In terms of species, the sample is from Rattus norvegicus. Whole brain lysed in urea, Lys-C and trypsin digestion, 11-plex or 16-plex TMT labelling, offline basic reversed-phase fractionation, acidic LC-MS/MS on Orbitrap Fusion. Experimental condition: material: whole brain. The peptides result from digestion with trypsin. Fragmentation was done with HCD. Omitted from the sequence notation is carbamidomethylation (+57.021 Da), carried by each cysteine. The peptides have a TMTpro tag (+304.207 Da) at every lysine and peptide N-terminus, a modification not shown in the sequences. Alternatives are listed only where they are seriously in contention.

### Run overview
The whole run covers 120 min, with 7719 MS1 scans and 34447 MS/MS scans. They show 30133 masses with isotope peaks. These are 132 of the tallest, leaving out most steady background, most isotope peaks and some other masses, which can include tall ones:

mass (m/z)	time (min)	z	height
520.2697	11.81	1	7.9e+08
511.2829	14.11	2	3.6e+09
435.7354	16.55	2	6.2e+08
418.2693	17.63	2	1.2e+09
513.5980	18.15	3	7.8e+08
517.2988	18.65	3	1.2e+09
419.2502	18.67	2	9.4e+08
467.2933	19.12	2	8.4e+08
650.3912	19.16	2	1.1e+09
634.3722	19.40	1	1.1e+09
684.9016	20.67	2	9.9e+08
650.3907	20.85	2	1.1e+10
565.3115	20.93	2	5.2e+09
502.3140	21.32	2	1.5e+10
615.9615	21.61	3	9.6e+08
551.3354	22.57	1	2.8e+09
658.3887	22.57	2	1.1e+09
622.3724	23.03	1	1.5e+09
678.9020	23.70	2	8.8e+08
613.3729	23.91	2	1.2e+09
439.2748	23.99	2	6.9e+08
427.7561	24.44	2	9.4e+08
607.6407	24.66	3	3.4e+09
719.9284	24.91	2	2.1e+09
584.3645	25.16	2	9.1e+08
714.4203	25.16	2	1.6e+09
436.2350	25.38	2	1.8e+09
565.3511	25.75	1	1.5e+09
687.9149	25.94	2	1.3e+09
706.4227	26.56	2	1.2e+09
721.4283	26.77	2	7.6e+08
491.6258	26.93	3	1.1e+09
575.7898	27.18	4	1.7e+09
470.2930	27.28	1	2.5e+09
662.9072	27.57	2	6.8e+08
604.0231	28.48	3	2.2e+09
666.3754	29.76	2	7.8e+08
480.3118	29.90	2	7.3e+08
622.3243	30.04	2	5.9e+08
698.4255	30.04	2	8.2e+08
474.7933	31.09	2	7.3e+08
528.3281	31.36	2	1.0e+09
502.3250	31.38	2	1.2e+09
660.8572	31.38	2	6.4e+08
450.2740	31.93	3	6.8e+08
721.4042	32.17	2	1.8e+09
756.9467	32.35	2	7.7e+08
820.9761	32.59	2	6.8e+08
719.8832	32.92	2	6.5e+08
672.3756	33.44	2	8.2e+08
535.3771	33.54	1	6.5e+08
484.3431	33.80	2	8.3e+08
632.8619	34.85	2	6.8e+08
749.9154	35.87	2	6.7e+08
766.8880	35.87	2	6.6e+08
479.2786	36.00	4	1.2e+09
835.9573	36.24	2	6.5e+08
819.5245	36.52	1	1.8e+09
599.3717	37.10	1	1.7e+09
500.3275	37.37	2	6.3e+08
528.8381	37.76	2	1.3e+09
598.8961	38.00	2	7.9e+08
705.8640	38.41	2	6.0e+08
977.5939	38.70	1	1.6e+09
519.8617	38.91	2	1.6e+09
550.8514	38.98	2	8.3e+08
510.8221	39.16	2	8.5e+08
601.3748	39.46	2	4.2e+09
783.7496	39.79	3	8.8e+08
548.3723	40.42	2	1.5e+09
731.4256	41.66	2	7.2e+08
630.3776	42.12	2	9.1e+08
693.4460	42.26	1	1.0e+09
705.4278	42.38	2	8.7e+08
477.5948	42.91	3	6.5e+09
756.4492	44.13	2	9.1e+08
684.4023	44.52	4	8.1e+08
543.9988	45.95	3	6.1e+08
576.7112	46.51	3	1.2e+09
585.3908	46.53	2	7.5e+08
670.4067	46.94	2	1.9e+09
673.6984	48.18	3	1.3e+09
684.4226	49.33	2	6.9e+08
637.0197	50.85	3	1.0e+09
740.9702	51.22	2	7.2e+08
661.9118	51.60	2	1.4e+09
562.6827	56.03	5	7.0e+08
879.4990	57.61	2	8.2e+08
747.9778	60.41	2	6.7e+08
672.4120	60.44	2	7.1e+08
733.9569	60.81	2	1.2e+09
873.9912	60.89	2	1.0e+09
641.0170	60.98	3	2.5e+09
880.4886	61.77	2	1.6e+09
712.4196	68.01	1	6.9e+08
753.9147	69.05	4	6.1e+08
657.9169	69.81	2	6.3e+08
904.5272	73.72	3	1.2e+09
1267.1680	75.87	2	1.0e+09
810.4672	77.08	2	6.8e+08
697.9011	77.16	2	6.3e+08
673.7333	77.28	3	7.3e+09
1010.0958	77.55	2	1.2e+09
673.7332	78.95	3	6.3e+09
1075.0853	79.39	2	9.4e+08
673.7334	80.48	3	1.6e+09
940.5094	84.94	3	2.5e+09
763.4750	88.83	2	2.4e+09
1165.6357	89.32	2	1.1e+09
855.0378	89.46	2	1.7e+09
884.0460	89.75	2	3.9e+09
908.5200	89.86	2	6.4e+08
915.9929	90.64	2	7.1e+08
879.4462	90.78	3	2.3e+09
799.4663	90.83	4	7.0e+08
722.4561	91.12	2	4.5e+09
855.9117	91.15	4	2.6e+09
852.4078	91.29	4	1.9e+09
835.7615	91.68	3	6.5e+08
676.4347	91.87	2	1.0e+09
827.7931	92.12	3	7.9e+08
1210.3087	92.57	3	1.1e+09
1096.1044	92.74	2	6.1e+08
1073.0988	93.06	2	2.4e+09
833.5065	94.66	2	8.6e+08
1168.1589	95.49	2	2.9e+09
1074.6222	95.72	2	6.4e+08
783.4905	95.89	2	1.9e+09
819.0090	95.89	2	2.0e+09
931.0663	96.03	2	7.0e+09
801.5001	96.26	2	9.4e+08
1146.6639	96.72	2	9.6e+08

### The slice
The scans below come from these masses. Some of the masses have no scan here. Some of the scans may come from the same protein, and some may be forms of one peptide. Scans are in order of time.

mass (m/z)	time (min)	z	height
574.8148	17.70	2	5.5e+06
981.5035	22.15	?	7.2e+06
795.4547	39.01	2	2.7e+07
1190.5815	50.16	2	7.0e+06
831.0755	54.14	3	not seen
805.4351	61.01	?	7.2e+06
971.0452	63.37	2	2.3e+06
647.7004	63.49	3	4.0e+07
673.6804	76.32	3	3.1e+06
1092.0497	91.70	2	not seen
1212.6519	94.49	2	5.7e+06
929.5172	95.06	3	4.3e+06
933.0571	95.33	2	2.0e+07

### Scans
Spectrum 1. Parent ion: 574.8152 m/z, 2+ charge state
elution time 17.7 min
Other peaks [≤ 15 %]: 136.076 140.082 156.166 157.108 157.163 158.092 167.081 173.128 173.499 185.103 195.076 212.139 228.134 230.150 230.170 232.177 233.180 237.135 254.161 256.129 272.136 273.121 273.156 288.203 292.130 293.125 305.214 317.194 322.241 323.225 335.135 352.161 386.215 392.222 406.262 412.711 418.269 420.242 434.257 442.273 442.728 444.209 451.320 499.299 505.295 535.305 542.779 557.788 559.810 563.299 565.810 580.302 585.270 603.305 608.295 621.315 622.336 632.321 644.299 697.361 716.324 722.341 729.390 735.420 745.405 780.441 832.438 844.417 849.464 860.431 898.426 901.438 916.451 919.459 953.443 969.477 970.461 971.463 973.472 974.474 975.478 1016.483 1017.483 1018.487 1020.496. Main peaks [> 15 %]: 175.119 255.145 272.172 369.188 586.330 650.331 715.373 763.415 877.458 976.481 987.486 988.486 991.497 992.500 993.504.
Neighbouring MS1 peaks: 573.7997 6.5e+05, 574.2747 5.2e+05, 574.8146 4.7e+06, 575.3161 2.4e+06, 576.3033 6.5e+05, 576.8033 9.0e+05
First choice: EESLNPR
Estimated confidence: firm
Next best: none
Peaks accounted for:
175.119	y1 +R
272.172	y2 +P
386.215	y3 +N
499.299	y4 +L
586.330	y5 +S
715.373	y6 +E
434.257	b1 +E
563.299	b2 +E
650.331	b3 +S
763.415	b4 +L
877.458	b5 +N
157.108	y1-H2O
158.092	y1-NH3
254.161	y2-H2O
255.145	y2-NH3
369.188	y3-NH3
697.361	y6-H2O
632.321	b3-H2O
745.405	b4-H2O
860.431	b5-NH3
406.262	a1
535.305	a2
622.336	a3
735.420	a4
849.464	a5
565.810	precursor-H2O^2+
444.209	int(ESLN)
305.214	whole tag

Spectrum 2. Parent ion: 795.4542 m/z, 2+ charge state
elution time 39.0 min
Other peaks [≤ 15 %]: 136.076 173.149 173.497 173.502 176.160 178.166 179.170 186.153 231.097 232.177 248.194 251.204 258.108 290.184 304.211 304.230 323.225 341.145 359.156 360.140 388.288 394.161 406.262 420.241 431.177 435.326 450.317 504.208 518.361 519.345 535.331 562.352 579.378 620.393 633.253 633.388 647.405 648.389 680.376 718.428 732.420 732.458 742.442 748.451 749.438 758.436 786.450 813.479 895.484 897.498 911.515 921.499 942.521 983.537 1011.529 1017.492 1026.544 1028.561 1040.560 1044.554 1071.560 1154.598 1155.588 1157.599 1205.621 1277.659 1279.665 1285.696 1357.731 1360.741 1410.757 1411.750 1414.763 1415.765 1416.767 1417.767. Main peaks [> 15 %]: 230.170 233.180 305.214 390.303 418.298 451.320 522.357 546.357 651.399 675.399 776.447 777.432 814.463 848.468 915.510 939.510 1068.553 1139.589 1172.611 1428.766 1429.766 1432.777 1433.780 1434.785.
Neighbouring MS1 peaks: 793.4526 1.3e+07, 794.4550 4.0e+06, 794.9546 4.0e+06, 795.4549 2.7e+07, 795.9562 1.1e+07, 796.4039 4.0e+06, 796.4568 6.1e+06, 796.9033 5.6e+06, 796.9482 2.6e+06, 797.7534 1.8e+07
First choice: LTEEAYQK
Estimated confidence: tentative
Next best: ITEEAYQK - tentative
Mass alone cannot separate the I and L versions.
Peaks accounted for (first sequence):
451.320	y1 +K
579.378	y2 +Q
742.442	y3 +Y
813.479	y4 +A
942.521	y5 +E
1071.560	y6 +E
1172.611	y7 +T
418.298	b1 +L
519.345	b2 +T
648.389	b3 +E
777.432	b4 +E
848.468	b5 +A
1011.529	b6 +Y
1139.589	b7 +Q
562.352	y2-NH3
1154.598	y7-H2O
1155.588	y7-NH3
390.303	a1
620.393	a3
749.438	a4
983.537	a6
786.450	precursor-H2O^2+
360.140	int(TEE)
431.177	int(TEEA)
136.076	Y immonium
305.214	whole tag

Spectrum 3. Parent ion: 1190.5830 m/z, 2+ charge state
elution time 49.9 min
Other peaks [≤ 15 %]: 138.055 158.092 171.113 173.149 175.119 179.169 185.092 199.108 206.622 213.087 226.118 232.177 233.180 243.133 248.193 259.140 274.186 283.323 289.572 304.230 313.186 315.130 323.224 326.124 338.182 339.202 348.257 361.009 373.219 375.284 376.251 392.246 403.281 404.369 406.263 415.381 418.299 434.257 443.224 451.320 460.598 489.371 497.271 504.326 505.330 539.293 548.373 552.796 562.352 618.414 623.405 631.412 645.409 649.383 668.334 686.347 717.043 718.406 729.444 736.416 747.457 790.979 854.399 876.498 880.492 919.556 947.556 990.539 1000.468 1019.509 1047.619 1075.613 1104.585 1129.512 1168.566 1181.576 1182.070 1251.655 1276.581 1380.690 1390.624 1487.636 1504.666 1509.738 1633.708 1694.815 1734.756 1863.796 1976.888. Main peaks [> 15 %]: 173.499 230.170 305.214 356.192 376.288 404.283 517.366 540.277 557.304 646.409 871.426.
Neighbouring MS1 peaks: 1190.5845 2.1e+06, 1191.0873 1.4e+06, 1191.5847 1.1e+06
First choice: VLETENNFEEGQEPSPTR
Estimated confidence: firm
Next best: none
Peaks accounted for:
175.119	y1 +R
373.219	y3 +PT
557.304	y5 +PS
686.347	y6 +E
871.426	y8 +GQ
1000.468	y9 +E
1129.512	y10 +E
1276.581	y11 +F
1390.624	y12 +N
1504.666	y13 +N
1633.708	y14 +E
1734.756	y15 +T
1863.796	y16 +E
1976.888	y17 +L
404.283	b1 +V
517.366	b2 +L
646.409	b3 +E
747.457	b4 +T
876.498	b5 +E
990.539	b6 +N
1104.585	b7 +N
1251.655	b8 +F
1380.690	b9 +E
1509.738	b10 +E
1694.815	b12 +GQ
158.092	y1-NH3
259.140	y2-NH3
356.192	y3-NH3
443.224	y4-NH3
539.293	y5-H2O
540.277	y5-NH3
668.334	y6-H2O
854.399	y8-NH3
1487.636	y13-NH3
729.444	b4-H2O
376.288	a1
489.371	a2
618.414	a3
1181.576	precursor-H2O^2+
1182.070	precursor-NH3^2+
171.113	int(PT-CO)
185.092	int(PS)
199.108	int(PT)
243.133	int(LE)
315.130	int(EGQ)
305.214	whole tag

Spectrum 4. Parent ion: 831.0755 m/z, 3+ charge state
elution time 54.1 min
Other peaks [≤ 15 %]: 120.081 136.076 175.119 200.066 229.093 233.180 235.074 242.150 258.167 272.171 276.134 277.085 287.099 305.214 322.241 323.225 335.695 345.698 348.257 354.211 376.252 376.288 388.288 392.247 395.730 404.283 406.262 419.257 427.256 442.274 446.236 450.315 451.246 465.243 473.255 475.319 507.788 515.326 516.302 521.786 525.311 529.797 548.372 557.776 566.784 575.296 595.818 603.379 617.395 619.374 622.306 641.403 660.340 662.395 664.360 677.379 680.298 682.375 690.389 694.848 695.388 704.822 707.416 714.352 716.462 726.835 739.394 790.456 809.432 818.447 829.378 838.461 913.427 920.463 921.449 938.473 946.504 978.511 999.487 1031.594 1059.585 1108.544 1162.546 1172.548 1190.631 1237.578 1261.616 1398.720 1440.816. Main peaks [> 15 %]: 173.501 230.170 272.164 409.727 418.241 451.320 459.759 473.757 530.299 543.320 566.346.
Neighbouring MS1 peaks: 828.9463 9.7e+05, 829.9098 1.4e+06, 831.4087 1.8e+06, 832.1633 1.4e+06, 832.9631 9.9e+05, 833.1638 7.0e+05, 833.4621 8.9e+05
First choice: THFQQLMESM(ox)ENEDK
Estimated confidence: firm
Next best: none
Peaks accounted for:
451.320	y1 +K
566.346	y2 +D
695.388	y3 +E
809.432	y4 +N
938.473	y5 +E
1172.548	y7 +SM(ox)
406.262	b1 +T
543.320	b2 +H
272.164	b2^2+
690.389	b3 +F
345.698	b3^2+
818.447	b4 +Q
409.727	b4^2+
946.504	b5 +Q
473.757	b5^2+
1059.585	b6 +L
530.299	b6^2+
1190.631	b7 +M
595.818	b7^2+
660.340	b8^2+ +E
677.379	y3-H2O
920.463	y5-H2O
921.449	y5-NH3
1108.544	y7-CH4SO
1237.578	y8-CH4SO
525.311	b2-H2O
465.243	b5-NH3^2+
521.786	b6-NH3^2+
694.848	b9-H2O^2+
515.326	a2
662.395	a3
790.456	a4
1031.594	a6
235.074	int(SM(ox))
242.150	int(QL)
276.134	int(FQ)
277.085	int(M(ox)E)
120.081	F immonium
305.214	whole tag

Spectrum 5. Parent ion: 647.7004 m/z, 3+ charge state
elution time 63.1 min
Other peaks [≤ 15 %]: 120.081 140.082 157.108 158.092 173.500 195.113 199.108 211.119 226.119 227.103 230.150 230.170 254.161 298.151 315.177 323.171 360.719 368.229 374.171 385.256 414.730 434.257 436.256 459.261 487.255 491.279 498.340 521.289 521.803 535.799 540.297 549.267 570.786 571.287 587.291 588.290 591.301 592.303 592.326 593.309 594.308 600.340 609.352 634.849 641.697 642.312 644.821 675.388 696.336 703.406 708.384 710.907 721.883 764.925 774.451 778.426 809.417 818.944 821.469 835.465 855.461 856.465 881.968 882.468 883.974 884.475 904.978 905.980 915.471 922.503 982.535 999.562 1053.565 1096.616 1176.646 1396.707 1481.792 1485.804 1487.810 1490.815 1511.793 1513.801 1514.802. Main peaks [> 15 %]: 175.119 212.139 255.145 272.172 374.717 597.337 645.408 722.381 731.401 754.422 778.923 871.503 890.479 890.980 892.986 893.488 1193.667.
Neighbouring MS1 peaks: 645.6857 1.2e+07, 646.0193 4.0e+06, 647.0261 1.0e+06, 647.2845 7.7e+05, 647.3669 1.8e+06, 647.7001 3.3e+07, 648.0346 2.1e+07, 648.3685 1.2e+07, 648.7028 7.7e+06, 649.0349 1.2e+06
First choice: ESARPPQPEFLLPR
Estimated confidence: firm
Next best: none
Peaks accounted for:
175.119	y1 +R
272.172	y2 +P
385.256	y3 +L
498.340	y4 +L
645.408	y5 +F
774.451	y6 +E
871.503	y7 +P
436.256	y7^2+
999.562	y8 +Q
1096.616	y9 +P
1193.667	y10 +P
597.337	y10^2+
675.388	y11^2+ +R
710.907	y12^2+ +A
754.422	y13^2+ +S
434.257	b1 +E
521.289	b2 +S
592.326	b3 +A
374.717	b4^2+ +R
535.799	b7^2+ +PPQ
722.381	b10^2+ +PEF
778.923	b11^2+ +L
835.465	b12^2+ +L
157.108	y1-H2O
158.092	y1-NH3
254.161	y2-H2O
255.145	y2-NH3
368.229	y3-NH3
982.535	y8-NH3
491.279	y8-H2O^2+
540.297	y9-NH3^2+
1176.646	y10-NH3
1490.815	y13-NH3
731.401	b4-NH3
414.730	b5-NH3^2+
1053.565	b7-NH3
641.697	precursor-H2O^3+
195.113	int(PP)
199.108	int(PE-CO)
226.119	int(PQ)
227.103	int(PE)
315.177	int(SAR)
323.171	int(PPQ)
374.171	int(PEF)
487.255	int(PEFL)
549.267	int(PPQPE)
600.340	int(PEFLL)
696.336	int(PPQPEF)
120.081	F immonium

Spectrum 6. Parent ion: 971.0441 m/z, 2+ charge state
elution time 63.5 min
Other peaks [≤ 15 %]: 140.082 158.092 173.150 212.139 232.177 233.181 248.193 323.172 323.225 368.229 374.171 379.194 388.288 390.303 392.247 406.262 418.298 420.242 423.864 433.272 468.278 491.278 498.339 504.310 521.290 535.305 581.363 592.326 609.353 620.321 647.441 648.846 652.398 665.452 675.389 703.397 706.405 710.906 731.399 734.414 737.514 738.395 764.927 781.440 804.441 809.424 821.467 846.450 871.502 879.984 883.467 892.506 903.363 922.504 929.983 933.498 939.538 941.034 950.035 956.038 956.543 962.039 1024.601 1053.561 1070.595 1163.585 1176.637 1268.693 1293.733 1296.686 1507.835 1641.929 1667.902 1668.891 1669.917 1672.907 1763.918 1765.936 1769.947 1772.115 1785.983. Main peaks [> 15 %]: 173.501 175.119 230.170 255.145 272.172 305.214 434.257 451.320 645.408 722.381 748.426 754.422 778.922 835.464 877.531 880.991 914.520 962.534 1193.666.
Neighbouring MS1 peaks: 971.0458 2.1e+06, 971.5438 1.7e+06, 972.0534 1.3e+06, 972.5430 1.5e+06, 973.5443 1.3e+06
The same neutral mass as scan 5, in a different charge state and at about the same time. Recurring here: that scan's y2, y4, y5, y7, y10, y11^2+, y12^2+ and y13^2+.
First choice: ESARPPQPEFLLPR
Estimated confidence: firm
Next best: none
Peaks accounted for:
175.119	y1 +R
272.172	y2 +P
498.339	y4 +LL
645.408	y5 +F
871.502	y7 +PE
1193.666	y10 +PPQ
675.389	y11^2+ +R
710.906	y12^2+ +A
1507.835	y13 +S
754.422	y13^2+
434.257	b1 +E
521.290	b2 +S
592.326	b3 +A
748.426	b4 +R
1070.595	b7 +PPQ
1296.686	b9 +PE
648.846	b9^2+
722.381	b10^2+ +F
778.922	b11^2+ +L
1669.917	b12 +L
835.464	b12^2+
158.092	y1-NH3
255.145	y2-NH3
368.229	y3-NH3
491.278	y8-H2O^2+
1176.637	y10-NH3
731.399	b4-NH3
1053.561	b7-NH3
406.262	a1
1268.693	a9
1641.929	a12
962.039	precursor-H2O^2+
962.534	precursor-NH3^2+
323.172	int(PPQ)
374.171	int(PEF)
305.214	whole tag

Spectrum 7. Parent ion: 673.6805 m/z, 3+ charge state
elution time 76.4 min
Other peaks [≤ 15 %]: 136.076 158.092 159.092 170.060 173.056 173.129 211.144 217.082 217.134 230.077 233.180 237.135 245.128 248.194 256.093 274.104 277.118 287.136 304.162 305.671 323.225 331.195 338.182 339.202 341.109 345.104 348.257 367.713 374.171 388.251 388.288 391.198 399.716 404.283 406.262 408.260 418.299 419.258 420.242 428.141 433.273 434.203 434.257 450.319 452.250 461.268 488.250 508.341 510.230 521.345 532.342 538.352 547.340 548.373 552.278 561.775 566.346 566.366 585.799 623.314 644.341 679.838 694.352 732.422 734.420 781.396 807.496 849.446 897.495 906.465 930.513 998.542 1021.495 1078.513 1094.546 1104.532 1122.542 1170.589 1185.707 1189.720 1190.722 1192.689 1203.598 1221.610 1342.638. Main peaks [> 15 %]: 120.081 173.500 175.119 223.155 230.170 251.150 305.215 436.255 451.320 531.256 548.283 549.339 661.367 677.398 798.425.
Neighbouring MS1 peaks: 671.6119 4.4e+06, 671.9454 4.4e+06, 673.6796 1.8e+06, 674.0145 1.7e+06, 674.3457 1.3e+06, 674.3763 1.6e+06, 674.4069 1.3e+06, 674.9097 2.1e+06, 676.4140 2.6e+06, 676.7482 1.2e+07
First choice: MLQGDGDTVHLPFER
Estimated confidence: firm
Next best: none
Peaks accounted for:
175.119	y1 +R
304.162	y2 +E
548.283	y4 +PF
661.367	y5 +L
798.425	y6 +H
399.716	y6^2+
897.495	y7 +V
998.542	y8 +T
1170.589	y10 +GD
585.799	y10^2+
1342.638	y12 +GD
436.255	b1 +M
549.339	b2 +L
677.398	b3 +Q
734.420	b4 +G
849.446	b5 +D
906.465	b6 +G
1021.495	b7 +D
1122.542	b8 +T
1221.610	b9 +V
679.838	b10^2+ +H
158.092	y1-NH3
287.136	y2-NH3
434.203	y3-NH3
531.256	y4-NH3
644.341	y5-NH3
781.396	y6-NH3
1104.532	b8-H2O
1203.598	b9-H2O
408.260	a1
521.345	a2
1094.546	a8
173.056	int(GD)
211.144	int(LP)
217.082	int(DT)
217.134	int(PF-CO)
223.155	int(HL-CO)
230.077	int(GDG)
237.135	int(VH)
245.128	int(PF)
251.150	int(HL)
256.093	int(GDT-H2O)
274.104	int(GDT)
277.118	int(FE)
338.182	int(TVH)
345.104	int(GDGD)
374.171	int(PFE)
120.081	F immonium
305.215	whole tag

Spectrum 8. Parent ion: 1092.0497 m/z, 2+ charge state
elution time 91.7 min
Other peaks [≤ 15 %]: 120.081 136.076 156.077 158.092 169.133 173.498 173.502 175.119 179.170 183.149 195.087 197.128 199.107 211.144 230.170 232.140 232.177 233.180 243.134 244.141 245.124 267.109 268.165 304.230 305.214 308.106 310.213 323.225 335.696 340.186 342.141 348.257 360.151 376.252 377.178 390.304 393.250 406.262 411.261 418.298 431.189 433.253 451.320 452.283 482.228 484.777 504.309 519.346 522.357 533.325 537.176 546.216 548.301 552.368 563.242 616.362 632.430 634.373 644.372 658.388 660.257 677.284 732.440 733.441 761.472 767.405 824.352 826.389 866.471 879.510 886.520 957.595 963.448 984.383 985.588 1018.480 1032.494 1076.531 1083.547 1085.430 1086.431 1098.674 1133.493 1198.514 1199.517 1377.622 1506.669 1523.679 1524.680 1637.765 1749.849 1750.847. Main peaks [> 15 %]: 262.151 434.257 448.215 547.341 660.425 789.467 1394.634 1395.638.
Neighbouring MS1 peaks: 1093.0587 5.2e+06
First choice: ELIEPVLTCFNDADSR
Estimated confidence: firm
Next best: none
Peaks accounted for:
175.119	y1 +R
262.151	y2 +S
377.178	y3 +D
448.215	y4 +A
563.242	y5 +D
677.284	y6 +N
824.352	y7 +F
984.383	y8 +C
1085.430	y9 +T
1198.514	y10 +L
1394.634	y12 +PV
1523.679	y13 +E
1749.849	y15 +LI
434.257	b1 +E
547.341	b2 +L
660.425	b3 +I
789.467	b4 +E
886.520	b5 +P
985.588	b6 +V
1098.674	b7 +L
158.092	y1-NH3
244.141	y2-H2O
245.124	y2-NH3
360.151	y3-NH3
431.189	y4-NH3
546.216	y5-NH3
660.257	y6-NH3
406.262	a1
519.346	a2
632.430	a3
761.472	a4
957.595	a6
1083.547	precursor-NH3^2+
169.133	int(PV-CO)
197.128	int(PV)
243.134	int(IE)
308.106	int(CF)
310.213	int(PVL)
340.186	int(IEP)
411.261	int(PVLT)
537.176	int(CFND)
120.081	F immonium
305.214	whole tag
1086.431	y9 M+1
1199.517	y10 M+1

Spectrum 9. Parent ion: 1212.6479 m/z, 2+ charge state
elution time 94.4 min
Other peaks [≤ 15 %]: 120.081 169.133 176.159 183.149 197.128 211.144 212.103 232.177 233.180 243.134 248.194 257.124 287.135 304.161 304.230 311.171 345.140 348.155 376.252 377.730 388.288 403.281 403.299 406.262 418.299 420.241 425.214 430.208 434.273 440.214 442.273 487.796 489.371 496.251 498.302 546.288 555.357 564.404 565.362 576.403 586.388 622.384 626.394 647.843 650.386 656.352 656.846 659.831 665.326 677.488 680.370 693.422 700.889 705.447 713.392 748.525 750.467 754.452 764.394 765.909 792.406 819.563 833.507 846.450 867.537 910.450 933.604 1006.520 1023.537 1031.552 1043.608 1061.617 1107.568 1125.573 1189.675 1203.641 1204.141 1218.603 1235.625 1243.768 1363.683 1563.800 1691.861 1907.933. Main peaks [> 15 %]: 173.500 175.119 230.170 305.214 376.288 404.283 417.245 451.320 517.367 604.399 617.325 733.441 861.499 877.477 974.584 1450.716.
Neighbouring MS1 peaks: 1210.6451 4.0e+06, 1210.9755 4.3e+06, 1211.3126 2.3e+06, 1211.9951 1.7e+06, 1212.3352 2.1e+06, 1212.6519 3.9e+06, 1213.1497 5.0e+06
First choice: VLSEQLSQQTELFAEIER
Estimated confidence: firm
Next best: none
Peaks accounted for:
175.119	y1 +R
304.161	y2 +E
417.245	y3 +I
546.288	y4 +E
617.325	y5 +A
764.394	y6 +F
877.477	y7 +L
1006.520	y8 +E
1107.568	y9 +T
1235.625	y10 +Q
1363.683	y11 +Q
1450.716	y12 +S
1563.800	y13 +L
1691.861	y14 +Q
1907.933	y16 +SE
404.283	b1 +V
517.367	b2 +L
604.399	b3 +S
733.441	b4 +E
861.499	b5 +Q
974.584	b6 +L
1061.617	b7 +S
1189.675	b8 +Q
287.135	y2-NH3
1218.603	y10-NH3
586.388	b3-H2O
1043.608	b7-H2O
376.288	a1
489.371	a2
576.403	a3
705.447	a4
833.507	a5
1203.641	precursor-H2O^2+
1204.141	precursor-NH3^2+
243.134	int(EL)
257.124	int(QQ)
345.140	int(SEQ)
348.155	int(FAE)
120.081	F immonium
305.214	whole tag

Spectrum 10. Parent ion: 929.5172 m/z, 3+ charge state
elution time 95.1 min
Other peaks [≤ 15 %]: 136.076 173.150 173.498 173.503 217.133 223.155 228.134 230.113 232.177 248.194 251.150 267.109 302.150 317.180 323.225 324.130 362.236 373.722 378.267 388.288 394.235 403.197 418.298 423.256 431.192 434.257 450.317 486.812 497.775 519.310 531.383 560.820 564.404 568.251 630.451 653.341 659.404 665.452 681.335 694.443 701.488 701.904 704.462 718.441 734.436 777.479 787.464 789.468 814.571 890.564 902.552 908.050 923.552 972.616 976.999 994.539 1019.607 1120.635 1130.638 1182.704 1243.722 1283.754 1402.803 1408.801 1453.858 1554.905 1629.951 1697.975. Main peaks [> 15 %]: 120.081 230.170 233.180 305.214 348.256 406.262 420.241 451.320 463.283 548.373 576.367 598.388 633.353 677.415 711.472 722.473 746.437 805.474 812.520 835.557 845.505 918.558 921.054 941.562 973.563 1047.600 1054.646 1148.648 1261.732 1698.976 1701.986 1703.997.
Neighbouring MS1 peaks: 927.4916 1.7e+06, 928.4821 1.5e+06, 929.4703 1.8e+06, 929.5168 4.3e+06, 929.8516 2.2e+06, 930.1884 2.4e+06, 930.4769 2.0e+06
First choice: DVNIVQFYTPFGEHLGTLK
Estimated confidence: firm
Next best: none
Peaks accounted for:
451.320	y1 +K
564.404	y2 +L
665.452	y3 +T
722.473	y4 +G
835.557	y5 +L
972.616	y6 +H
486.812	y6^2+
1402.803	y10
701.904	y10^2+
420.241	b1 +D
519.310	b2 +V
633.353	b3 +N
746.437	b4 +I
845.505	b5 +V
973.563	b6 +Q
1120.635	b7 +F
704.462	y4-H2O
718.441	a4
302.150	int(PFG)
324.130	int(GEH)
403.197	int(TPFG)
431.192	int(PFGE)
568.251	int(PFGEH)
681.335	int(PFGEHL)
120.081	F immonium
136.076	Y immonium
305.214	whole tag

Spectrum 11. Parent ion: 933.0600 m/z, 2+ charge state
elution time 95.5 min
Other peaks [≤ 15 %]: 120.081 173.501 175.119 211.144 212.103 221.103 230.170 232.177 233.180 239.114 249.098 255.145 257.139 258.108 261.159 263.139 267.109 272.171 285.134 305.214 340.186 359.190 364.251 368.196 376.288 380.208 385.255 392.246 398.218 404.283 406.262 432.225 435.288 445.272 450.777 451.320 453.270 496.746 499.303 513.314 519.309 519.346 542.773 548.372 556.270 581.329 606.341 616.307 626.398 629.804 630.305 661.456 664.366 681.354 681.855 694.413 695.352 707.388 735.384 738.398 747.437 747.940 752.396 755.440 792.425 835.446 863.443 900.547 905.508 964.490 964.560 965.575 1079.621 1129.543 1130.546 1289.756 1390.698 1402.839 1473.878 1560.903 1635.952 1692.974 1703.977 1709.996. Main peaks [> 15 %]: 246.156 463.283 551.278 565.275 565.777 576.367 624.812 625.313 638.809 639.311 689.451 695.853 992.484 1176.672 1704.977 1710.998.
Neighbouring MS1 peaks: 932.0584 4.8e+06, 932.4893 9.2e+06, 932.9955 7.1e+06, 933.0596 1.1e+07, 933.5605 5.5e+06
First choice: SALLPNPLELQLPR
Estimated confidence: firm
Next best: none
Peaks accounted for:
175.119	y1 +R
272.171	y2 +P
385.255	y3 +L
513.314	y4 +Q
626.398	y5 +L
755.440	y6 +E
965.575	y8 +PL
1079.621	y9 +N
1176.672	y10 +P
1289.756	y11 +L
1402.839	y12 +L
1473.878	y13 +A
392.246	b1 +S
463.283	b2 +A
576.367	b3 +L
689.451	b4 +L
900.547	b6 +PN
255.145	y2-NH3
445.272	b2-H2O
364.251	a1
435.288	a2
548.372	a3
661.456	a4
340.186	int(PLE)
453.270	int(PLEL)
551.278	int(PNPLE)
581.329	int(PLELQ)
664.366	int(PNPLEL)
694.413	int(PLELQL)
305.214	whole tag

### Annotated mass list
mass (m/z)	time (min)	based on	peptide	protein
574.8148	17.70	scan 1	EESLNPR	Inppl1
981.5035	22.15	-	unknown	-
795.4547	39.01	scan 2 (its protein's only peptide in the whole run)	LTEEAYQK (I or L uncertain)	Pde4d (rests on one peptide)
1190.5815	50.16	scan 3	VLETENNFEEGQEPSPTR	Macf1
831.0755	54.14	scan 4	THFQQLMESM(ox)ENEDK	Macf1
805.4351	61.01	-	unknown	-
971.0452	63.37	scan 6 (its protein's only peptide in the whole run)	ESARPPQPEFLLPR	Atcay (rests on one peptide)
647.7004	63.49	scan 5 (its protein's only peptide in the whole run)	ESARPPQPEFLLPR	Atcay (rests on one peptide)
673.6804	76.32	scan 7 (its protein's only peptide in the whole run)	MLQGDGDTVHLPFER	Slc4a7 (rests on one peptide)
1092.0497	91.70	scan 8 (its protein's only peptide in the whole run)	ELIEPVLTCFNDADSR	Vac14 (rests on one peptide)
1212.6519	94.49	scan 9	VLSEQLSQQTELFAEIER	Macf1
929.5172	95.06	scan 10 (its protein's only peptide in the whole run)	DVNIVQFYTPFGEHLGTLK	Wdr35 (rests on one peptide)
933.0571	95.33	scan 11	SALLPNPLELQLPR	Inppl1

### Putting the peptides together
- Scans 1 and 11: 2 peptides of Phosphatidylinositol 3,4,5-trisphosphate 5-phosphatase 2 (Inppl1, Q9WVR3). These scans cover residues 955-961 and 1143-1156 of its 1257 residues.
- Scans 3, 4 and 9: 3 peptides of Microtubule-actin cross-linking factor 1 (Macf1, D3ZHV2). These scans cover residues 1027-1041, 1311-1328 and 1882-1899 of its 5430 residues.